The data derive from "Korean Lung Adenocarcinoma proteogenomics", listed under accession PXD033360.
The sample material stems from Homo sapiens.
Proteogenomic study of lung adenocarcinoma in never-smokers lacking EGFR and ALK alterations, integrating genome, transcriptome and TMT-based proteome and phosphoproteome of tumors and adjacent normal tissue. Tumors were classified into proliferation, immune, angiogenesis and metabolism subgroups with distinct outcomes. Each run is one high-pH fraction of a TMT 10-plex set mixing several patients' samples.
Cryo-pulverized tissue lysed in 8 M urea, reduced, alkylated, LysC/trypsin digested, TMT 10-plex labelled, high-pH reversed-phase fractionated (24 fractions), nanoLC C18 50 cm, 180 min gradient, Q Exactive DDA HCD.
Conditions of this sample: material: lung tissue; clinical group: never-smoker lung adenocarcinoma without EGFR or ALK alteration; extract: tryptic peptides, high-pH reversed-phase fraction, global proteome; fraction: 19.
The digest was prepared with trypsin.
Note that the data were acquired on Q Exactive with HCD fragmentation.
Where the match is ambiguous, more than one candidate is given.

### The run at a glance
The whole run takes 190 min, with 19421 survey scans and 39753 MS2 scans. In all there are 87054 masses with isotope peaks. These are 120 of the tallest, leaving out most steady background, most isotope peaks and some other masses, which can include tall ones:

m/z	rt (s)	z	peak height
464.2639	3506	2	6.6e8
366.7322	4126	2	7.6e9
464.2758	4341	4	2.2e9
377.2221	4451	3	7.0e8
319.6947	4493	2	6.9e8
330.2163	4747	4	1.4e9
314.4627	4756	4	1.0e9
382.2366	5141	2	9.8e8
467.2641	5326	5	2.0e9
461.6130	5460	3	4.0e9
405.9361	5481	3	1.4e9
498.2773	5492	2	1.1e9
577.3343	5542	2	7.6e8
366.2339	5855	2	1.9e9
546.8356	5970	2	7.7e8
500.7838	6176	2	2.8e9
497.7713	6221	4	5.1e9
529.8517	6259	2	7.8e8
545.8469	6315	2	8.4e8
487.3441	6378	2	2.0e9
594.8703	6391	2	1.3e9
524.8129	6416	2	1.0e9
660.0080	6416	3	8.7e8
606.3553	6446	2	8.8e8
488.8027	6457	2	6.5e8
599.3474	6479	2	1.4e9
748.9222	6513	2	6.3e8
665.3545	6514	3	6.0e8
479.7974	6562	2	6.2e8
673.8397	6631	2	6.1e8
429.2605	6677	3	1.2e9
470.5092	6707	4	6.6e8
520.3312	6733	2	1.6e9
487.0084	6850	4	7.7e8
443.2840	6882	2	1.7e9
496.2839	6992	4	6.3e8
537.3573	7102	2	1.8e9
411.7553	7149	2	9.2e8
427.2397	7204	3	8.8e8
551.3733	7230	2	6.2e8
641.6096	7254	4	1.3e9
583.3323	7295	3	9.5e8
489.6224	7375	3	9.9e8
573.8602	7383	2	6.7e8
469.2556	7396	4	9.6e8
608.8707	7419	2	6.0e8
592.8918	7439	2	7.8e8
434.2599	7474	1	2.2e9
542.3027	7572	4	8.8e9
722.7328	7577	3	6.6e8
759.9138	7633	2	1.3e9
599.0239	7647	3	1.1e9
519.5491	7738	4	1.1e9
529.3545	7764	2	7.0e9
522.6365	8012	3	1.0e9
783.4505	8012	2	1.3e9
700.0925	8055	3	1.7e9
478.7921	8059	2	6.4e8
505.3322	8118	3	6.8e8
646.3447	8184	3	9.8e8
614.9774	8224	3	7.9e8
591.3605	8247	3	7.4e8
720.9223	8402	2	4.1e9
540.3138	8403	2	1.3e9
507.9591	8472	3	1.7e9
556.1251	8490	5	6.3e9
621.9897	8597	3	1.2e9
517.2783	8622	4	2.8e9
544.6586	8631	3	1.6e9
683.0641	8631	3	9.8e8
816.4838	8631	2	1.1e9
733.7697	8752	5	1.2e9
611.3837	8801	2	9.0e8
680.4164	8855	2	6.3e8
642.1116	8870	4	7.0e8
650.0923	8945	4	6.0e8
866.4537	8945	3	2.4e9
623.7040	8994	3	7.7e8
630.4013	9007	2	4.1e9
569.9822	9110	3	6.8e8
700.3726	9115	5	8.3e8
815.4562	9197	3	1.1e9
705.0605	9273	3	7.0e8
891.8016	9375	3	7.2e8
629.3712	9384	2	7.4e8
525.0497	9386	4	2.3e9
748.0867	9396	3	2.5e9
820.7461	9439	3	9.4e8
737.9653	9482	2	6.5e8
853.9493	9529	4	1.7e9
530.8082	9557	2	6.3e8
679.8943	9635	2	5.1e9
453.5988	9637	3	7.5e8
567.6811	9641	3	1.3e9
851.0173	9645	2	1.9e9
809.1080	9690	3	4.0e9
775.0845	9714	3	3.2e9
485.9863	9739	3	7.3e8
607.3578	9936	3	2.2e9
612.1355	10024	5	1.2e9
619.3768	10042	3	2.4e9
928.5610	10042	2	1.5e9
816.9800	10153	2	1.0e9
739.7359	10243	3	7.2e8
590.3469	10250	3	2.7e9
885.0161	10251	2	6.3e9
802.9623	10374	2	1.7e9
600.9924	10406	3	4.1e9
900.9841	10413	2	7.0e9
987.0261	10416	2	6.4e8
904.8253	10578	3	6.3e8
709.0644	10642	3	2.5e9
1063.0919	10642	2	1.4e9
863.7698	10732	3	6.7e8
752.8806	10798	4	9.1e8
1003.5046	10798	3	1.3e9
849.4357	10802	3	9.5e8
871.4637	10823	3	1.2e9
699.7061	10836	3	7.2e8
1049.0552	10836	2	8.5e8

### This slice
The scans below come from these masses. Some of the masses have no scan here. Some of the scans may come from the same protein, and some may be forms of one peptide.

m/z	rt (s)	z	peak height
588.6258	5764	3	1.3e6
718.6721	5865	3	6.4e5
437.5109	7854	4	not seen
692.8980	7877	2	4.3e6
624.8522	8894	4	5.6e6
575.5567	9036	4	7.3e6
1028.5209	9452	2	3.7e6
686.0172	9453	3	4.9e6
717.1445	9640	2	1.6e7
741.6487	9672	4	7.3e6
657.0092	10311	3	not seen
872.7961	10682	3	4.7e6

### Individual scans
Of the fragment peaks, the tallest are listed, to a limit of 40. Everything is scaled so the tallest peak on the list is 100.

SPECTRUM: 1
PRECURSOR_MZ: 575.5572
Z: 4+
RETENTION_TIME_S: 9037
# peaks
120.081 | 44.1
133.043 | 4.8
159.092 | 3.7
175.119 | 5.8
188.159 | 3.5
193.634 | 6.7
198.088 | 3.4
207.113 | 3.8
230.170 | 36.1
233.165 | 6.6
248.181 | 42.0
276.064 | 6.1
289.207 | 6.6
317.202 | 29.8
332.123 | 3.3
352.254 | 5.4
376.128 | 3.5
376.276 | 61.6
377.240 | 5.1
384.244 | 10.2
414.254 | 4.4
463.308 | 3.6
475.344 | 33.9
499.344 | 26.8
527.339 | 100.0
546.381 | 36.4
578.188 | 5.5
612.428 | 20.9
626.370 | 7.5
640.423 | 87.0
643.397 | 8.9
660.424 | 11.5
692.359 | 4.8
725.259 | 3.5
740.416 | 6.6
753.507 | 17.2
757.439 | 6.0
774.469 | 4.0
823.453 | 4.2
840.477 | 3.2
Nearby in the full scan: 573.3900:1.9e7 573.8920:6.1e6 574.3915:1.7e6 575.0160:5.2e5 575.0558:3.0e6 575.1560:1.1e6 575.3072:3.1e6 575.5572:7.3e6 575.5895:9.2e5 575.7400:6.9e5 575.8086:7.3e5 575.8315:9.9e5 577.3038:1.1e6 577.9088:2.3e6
Candidate peptides:
1. [+229.1629]-SPLIIFSDC[+57.0215]DM[+15.9949]NNAVK[+229.1629] at M+1 [90%]
From: 4-trimethylaminobutyraldehyde dehydrogenase (ALDH9A1, P49189)
Fragment matches: 376.28 [y1] | 475.34 [y2] | 546.38 [y3] | 660.42 [y4] | 774.47 [y5] | 317.20 [b1] | 414.25 [b2] | 527.34 [b3] | 640.42 [b4] | 753.51 [b5] | 643.40 [y4-NH3] | 757.44 [y5-NH3] | 289.21 [a1] | 499.34 [a3] | 612.43 [a4] | 276.06 [DC[+57.0215] internal] | 376.13 [M[+15.9949]NN internal] | 120.08 [Imm-F] | 133.04 [Imm-C(cam)] | 230.17 [cleaved tag]

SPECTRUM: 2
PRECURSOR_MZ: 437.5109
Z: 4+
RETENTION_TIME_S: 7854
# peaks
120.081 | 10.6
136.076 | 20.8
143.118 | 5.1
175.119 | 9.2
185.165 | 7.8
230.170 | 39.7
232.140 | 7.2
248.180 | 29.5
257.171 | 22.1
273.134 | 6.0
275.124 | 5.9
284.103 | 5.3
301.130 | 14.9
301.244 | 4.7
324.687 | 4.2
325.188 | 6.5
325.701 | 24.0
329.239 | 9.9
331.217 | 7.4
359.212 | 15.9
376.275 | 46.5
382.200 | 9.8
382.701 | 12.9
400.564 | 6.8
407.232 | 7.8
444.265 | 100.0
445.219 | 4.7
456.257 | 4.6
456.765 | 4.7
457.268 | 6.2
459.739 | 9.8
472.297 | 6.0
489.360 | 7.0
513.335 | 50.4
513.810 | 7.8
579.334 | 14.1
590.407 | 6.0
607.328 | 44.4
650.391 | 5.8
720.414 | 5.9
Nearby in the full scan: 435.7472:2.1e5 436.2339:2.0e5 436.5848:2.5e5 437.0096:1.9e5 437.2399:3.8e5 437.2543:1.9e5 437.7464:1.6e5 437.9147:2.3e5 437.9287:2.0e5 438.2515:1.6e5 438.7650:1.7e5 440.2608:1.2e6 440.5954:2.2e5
Candidate peptides:
1. [+229.1629]-VDYILVYHHK[+229.1629] at M+2 [99%]
From: Anoctamin-1 (ANO1, Q5XXA6)
Fragment matches: 376.28 [y1] | 513.34 [y2] | 257.17 [y2²⁺] | 650.39 [y3] | 325.70 [y3²⁺] | 407.23 [y4²⁺] | 456.77 [y5²⁺] | 329.24 [b1] | 444.27 [b2] | 607.33 [b3] | 720.41 [b4] | 301.24 [a1] | 579.33 [a3] | 273.13 [YH-CO internal] | 275.12 [HH internal] | 301.13 [YH internal] | 136.08 [Imm-Y] | 230.17 [cleaved tag] | 457.27 [y5²⁺ 13C]

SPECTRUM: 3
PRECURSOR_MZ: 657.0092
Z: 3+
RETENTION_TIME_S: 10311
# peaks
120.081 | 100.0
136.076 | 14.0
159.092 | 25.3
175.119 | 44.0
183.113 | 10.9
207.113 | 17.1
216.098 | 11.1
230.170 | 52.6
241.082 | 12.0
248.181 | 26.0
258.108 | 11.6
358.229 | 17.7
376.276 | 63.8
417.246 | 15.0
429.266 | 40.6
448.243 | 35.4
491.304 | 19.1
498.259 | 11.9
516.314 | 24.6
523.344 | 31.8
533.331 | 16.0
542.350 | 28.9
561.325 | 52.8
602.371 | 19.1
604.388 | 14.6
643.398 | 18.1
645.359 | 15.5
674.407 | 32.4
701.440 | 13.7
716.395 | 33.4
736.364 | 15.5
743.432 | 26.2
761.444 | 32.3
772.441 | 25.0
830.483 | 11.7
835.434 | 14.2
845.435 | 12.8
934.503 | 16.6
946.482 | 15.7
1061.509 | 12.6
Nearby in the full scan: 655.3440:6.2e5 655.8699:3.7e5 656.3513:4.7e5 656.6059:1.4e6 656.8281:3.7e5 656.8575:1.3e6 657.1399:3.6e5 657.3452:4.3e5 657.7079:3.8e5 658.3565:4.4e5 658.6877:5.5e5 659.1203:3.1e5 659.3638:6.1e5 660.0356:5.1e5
Candidate peptides:
1. [+229.1629]-MSILSFDTEAEVLER [99%]
From: 4-trimethylaminobutyraldehyde dehydrogenase (ALDH9A1, P49189)
Fragment matches: 175.12 [y1] | 417.25 [y3] | 516.31 [y4] | 645.36 [y5] | 716.40 [y6] | 845.44 [y7] | 946.48 [y8] | 1061.51 [y9] | 448.24 [b2] | 561.33 [b3] | 674.41 [b4] | 761.44 [b5] | 743.43 [b5-H2O] | 533.33 [a3] | 120.08 [Imm-F] | 230.17 [cleaved tag]

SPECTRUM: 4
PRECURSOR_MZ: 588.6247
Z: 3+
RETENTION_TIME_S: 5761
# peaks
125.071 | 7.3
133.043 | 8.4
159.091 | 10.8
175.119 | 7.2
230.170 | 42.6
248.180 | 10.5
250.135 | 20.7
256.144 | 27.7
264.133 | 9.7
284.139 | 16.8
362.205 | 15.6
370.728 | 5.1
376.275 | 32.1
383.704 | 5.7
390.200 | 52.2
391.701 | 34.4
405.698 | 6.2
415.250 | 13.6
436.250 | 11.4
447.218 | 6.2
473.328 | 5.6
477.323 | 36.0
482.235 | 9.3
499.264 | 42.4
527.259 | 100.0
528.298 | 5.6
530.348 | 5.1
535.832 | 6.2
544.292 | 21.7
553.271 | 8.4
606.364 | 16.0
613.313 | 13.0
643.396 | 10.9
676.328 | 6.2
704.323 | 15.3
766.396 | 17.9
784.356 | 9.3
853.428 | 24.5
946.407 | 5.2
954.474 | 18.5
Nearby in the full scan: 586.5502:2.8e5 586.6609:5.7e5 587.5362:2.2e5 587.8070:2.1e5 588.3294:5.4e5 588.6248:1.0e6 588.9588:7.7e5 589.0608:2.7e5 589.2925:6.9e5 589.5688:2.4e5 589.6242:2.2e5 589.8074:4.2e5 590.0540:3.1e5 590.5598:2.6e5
Candidate peptides:
1. [+229.1629]-C[+57.0215]HPWTSC[+57.0215]ETK[+229.1629] [99%]
From: Tumor necrosis factor receptor superfamily member 5 (CD40, P25942)
Fragment matches: 376.28 [y1] | 477.32 [y2] | 606.36 [y3] | 766.40 [y4] | 383.70 [y4²⁺] | 853.43 [y5] | 954.47 [y6] | 390.20 [b1] | 527.26 [b2] | 264.13 [b2²⁺] | 405.70 [b4²⁺] | 447.22 [b5-H2O²⁺] | 362.21 [a1] | 499.26 [a2] | 256.14 [PW-CO internal] | 284.14 [PW internal] | 133.04 [Imm-C(cam)] | 159.09 [Imm-W] | 230.17 [cleaved tag]

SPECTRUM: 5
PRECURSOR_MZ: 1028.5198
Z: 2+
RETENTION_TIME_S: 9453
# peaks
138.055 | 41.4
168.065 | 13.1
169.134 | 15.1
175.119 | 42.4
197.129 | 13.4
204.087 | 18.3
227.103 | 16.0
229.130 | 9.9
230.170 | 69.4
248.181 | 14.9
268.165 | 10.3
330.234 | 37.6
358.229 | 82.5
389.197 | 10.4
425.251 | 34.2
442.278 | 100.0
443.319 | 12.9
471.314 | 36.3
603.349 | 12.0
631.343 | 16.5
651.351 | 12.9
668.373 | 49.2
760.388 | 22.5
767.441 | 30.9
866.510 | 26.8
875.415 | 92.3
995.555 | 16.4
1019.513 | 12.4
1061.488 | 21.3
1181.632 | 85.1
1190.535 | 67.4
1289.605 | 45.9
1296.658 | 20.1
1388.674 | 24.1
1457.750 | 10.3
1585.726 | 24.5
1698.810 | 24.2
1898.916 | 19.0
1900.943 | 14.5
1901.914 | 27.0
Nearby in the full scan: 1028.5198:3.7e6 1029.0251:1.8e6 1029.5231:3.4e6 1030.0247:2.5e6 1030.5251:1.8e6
Candidate peptides:
1. [+229.1629]-QLC[+57.0215]EDWEVVPEPVAR [99%]
From: Deoxycytidine kinase (DCK, P27707)
Fragment matches: 175.12 [y1] | 442.28 [y4] | 668.37 [y6] | 767.44 [y7] | 866.51 [y8] | 995.56 [y9] | 1181.63 [y10] | 1296.66 [y11] | 1585.73 [y13] | 1698.81 [y14] | 358.23 [b1] | 471.31 [b2] | 631.34 [b3] | 760.39 [b4] | 875.42 [b5] | 1061.49 [b6] | 1190.54 [b7] | 1289.61 [b8] | 1388.67 [b9] | 229.13 [y2-NH3] | 425.25 [y4-NH3] | 651.35 [y6-NH3] | 330.23 [a1] | 443.32 [a2] | 603.35 [a3] | 1019.51 [p-H2O²⁺] | 169.13 [VP-CO internal] | 197.13 [VP internal] | 227.10 [PE internal] | 268.17 [PVA internal] | 230.17 [cleaved tag]

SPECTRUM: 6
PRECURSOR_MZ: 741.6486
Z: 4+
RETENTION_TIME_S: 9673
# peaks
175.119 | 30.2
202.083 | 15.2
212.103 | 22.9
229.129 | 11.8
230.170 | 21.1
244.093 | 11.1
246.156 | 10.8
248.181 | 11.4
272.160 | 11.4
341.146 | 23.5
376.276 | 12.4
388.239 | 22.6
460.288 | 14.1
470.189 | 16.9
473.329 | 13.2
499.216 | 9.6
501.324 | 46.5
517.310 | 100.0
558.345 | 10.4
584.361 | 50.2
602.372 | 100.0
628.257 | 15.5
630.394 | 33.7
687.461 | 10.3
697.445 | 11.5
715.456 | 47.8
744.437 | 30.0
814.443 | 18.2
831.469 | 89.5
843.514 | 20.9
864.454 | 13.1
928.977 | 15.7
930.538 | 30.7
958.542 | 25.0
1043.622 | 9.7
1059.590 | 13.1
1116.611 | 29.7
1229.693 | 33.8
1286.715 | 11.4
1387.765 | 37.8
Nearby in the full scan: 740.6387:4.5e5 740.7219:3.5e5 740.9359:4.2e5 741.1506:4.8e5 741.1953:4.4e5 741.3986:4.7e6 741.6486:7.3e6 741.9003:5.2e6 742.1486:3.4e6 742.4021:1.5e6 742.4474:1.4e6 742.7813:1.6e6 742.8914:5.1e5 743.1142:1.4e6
Candidate peptides:
1. [+229.1629]-GTITIQDTGIGM[+15.9949]TQEELVSNLGTIAR [90%]
From: Heat shock protein 75 kDa, mitochondrial (TRAP1, Q12931)
Fragment matches: 175.12 [y1] | 246.16 [y2] | 460.29 [y4] | 517.31 [y5] | 630.39 [y6] | 744.44 [y7] | 831.47 [y8] | 930.54 [y9] | 1043.62 [y10] | 388.24 [b2] | 501.32 [b3] | 602.37 [b4] | 715.46 [b5] | 843.51 [b6] | 958.54 [b7] | 1059.59 [b8] | 1116.61 [b9] | 1229.69 [b10] | 1286.72 [b11] | 229.13 [y2-NH3] | 814.44 [y8-NH3] | 584.36 [b4-H2O] | 697.45 [b5-H2O] | 473.33 [a3] | 687.46 [a5] | 202.08 [SN internal] | 244.09 [QD internal] | 272.16 [TGI internal] | 230.17 [cleaved tag]

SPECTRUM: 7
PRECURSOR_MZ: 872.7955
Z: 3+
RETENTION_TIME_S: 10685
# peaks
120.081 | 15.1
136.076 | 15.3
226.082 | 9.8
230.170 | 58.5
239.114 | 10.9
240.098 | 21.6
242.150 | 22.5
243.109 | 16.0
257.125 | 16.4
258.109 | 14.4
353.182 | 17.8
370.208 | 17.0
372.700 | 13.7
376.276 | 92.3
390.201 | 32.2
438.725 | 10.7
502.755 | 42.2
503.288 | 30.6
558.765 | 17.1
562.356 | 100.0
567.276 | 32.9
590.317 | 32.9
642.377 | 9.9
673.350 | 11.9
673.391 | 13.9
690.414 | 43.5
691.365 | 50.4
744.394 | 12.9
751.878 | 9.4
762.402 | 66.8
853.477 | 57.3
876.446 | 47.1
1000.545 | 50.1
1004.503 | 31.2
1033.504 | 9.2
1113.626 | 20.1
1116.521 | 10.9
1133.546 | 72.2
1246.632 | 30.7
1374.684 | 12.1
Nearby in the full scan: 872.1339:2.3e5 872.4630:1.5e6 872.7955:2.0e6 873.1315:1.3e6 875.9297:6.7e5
Candidate peptides:
1. [+229.1629]-C[+57.0215]LSTANQELQQLFYQWK[+229.1629] at M+1 [99%]
From: Unconventional myosin-Ia (MYO1A, Q9UBC5)
Fragment matches: 376.28 [y1] | 562.36 [y2] | 690.41 [y3] | 853.48 [y4] | 1000.55 [y5] | 1113.63 [y6] | 390.20 [b1] | 503.29 [b2] | 590.32 [b3] | 691.37 [b4] | 762.40 [b5] | 876.45 [b6] | 1004.50 [b7] | 1133.55 [b8] | 1246.63 [b9] | 1374.68 [b10] | 673.39 [y3-NH3] | 673.35 [b4-H2O] | 744.39 [b5-H2O] | 1116.52 [b8-NH3] | 240.10 [QE-H2O internal] | 242.15 [LQ internal] | 243.11 [NQ internal] | 257.13 [QQ internal] | 258.11 [QE internal] | 370.21 [LQQ internal] | 120.08 [Imm-F] | 136.08 [Imm-Y] | 230.17 [cleaved tag]

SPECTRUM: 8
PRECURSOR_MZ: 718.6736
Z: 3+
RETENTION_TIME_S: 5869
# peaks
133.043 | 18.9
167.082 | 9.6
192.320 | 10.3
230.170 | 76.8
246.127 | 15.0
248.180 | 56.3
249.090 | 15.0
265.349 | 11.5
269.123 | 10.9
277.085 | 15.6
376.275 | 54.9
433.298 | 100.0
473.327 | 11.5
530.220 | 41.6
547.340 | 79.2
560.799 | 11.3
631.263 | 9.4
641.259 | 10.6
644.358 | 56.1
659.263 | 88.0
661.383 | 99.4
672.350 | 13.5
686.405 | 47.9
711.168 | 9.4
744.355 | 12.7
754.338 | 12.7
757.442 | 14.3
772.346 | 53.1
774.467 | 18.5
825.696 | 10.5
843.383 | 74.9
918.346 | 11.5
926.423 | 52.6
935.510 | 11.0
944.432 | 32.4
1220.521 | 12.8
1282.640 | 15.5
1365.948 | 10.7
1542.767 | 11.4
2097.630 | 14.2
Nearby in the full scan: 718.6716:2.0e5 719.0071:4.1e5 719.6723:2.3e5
Candidate peptides:
1. EREDEIATM[+15.9949]EC[+57.0215]INNGK[+229.1629] [99%]
From: 4-trimethylaminobutyraldehyde dehydrogenase (ALDH9A1, P49189)
Fragment matches: 376.28 [y1] | 433.30 [y2] | 547.34 [y3] | 661.38 [y4] | 774.47 [y5] | 530.22 [b4] | 659.26 [b5] | 772.35 [b6] | 843.38 [b7] | 944.43 [b8] | 644.36 [y4-NH3] | 757.44 [y5-NH3] | 269.12 [b2-NH3] | 754.34 [b6-H2O] | 926.42 [b8-H2O] | 744.36 [a6] | 249.09 [TM[+15.9949] internal] | 277.09 [M[+15.9949]E internal] | 133.04 [Imm-C(cam)] | 230.17 [cleaved tag]

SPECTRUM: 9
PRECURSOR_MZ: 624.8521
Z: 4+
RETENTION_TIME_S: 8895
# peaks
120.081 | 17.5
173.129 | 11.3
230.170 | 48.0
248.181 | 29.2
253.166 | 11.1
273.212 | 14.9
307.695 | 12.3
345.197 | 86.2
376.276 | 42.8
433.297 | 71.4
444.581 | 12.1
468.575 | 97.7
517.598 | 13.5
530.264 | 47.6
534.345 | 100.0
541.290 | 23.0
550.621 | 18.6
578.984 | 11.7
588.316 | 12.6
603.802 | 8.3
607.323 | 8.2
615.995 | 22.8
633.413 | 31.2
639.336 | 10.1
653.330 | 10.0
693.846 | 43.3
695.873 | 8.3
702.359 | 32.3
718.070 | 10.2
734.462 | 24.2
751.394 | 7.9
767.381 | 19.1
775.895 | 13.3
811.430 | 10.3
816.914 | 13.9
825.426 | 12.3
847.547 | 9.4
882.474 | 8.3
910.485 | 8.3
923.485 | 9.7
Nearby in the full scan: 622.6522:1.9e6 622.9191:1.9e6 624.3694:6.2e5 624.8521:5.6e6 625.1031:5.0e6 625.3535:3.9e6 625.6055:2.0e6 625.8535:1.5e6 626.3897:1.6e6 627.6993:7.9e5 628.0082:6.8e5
Candidate peptides:
1. [+229.1629]-DIRPEYREDFVLTVTGK[+229.1629] [99%]
From: Nuclear factor 1 A-type (NFIA, Q12857)
Fragment matches: 376.28 [y1] | 433.30 [y2] | 534.35 [y3] | 633.41 [y4] | 734.46 [y5] | 847.55 [y6] | 718.07 [y16³⁺] | 345.20 [b1] | 307.70 [b3²⁺] | 702.36 [b9²⁺] | 468.58 [b9³⁺] | 775.90 [b10²⁺] | 517.60 [b10³⁺] | 825.43 [b11²⁺] | 550.62 [b11³⁺] | 588.32 [b12³⁺] | 693.85 [b9-NH3²⁺] | 767.38 [b10-NH3²⁺] | 816.91 [b11-NH3²⁺] | 923.49 [b13-H2O²⁺] | 120.08 [Imm-F] | 230.17 [cleaved tag]

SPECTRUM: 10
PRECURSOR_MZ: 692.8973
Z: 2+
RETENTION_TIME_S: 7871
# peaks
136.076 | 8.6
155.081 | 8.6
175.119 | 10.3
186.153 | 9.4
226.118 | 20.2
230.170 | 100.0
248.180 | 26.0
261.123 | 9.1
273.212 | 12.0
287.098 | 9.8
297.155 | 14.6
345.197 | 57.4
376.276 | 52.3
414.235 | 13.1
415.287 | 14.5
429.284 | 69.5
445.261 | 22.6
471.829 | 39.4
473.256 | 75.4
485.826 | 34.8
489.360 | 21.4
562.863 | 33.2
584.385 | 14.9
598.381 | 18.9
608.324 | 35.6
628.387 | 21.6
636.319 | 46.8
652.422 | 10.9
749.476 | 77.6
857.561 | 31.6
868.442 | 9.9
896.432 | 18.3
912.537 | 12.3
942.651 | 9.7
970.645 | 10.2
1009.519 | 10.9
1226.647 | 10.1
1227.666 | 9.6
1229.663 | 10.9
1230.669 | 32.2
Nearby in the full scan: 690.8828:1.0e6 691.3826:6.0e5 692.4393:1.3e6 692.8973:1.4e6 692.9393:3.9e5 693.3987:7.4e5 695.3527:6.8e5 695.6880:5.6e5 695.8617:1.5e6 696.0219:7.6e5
Candidate peptides:
1. [+229.1629]-DQYPYLK[+229.1629] [99%]
From: Perilipin-2 (PLIN2, Q99541)
Fragment matches: 376.28 [y1] | 489.36 [y2] | 652.42 [y3] | 749.48 [y4] | 912.54 [y5] | 345.20 [b1] | 473.26 [b2] | 636.32 [b3] | 896.43 [b5] | 1009.52 [b6] | 445.26 [a2] | 608.32 [a3] | 868.44 [a5] | 261.12 [YP internal] | 136.08 [Imm-Y] | 230.17 [cleaved tag]

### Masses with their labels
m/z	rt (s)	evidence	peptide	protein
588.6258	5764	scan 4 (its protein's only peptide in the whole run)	[+229.1629]-C[+57.0215]HPWTSC[+57.0215]ETK[+229.1629]	CD40 (rests on one peptide)
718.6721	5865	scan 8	EREDEIATM[+15.9949]EC[+57.0215]INNGK[+229.1629]	ALDH9A1
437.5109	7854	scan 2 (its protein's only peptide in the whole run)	[+229.1629]-VDYILVYHHK[+229.1629] at M+2	ANO1 (rests on one peptide)
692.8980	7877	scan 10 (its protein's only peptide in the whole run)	[+229.1629]-DQYPYLK[+229.1629]	PLIN2 (rests on one peptide)
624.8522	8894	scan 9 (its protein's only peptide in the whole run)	[+229.1629]-DIRPEYREDFVLTVTGK[+229.1629]	NFIA (rests on one peptide)
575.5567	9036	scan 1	[+229.1629]-SPLIIFSDC[+57.0215]DM[+15.9949]NNAVK[+229.1629] at M+1	ALDH9A1
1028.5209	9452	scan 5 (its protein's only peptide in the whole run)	[+229.1629]-QLC[+57.0215]EDWEVVPEPVAR	DCK (rests on one peptide)
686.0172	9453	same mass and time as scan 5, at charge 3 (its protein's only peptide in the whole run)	[+229.1629]-QLC[+57.0215]EDWEVVPEPVAR	DCK (rests on one peptide)
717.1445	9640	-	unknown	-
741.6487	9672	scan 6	[+229.1629]-GTITIQDTGIGM[+15.9949]TQEELVSNLGTIAR	TRAP1
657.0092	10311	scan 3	[+229.1629]-MSILSFDTEAEVLER	ALDH9A1
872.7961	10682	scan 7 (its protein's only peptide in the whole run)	[+229.1629]-C[+57.0215]LSTANQELQQLFYQWK[+229.1629] at M+1	MYO1A (rests on one peptide)

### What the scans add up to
- Scans 1, 3 and 8: 3 peptides of 4-trimethylaminobutyraldehyde dehydrogenase (ALDH9A1, P49189). These scans cover residues 86-101, 259-274 and 397-411 of its 494 residues.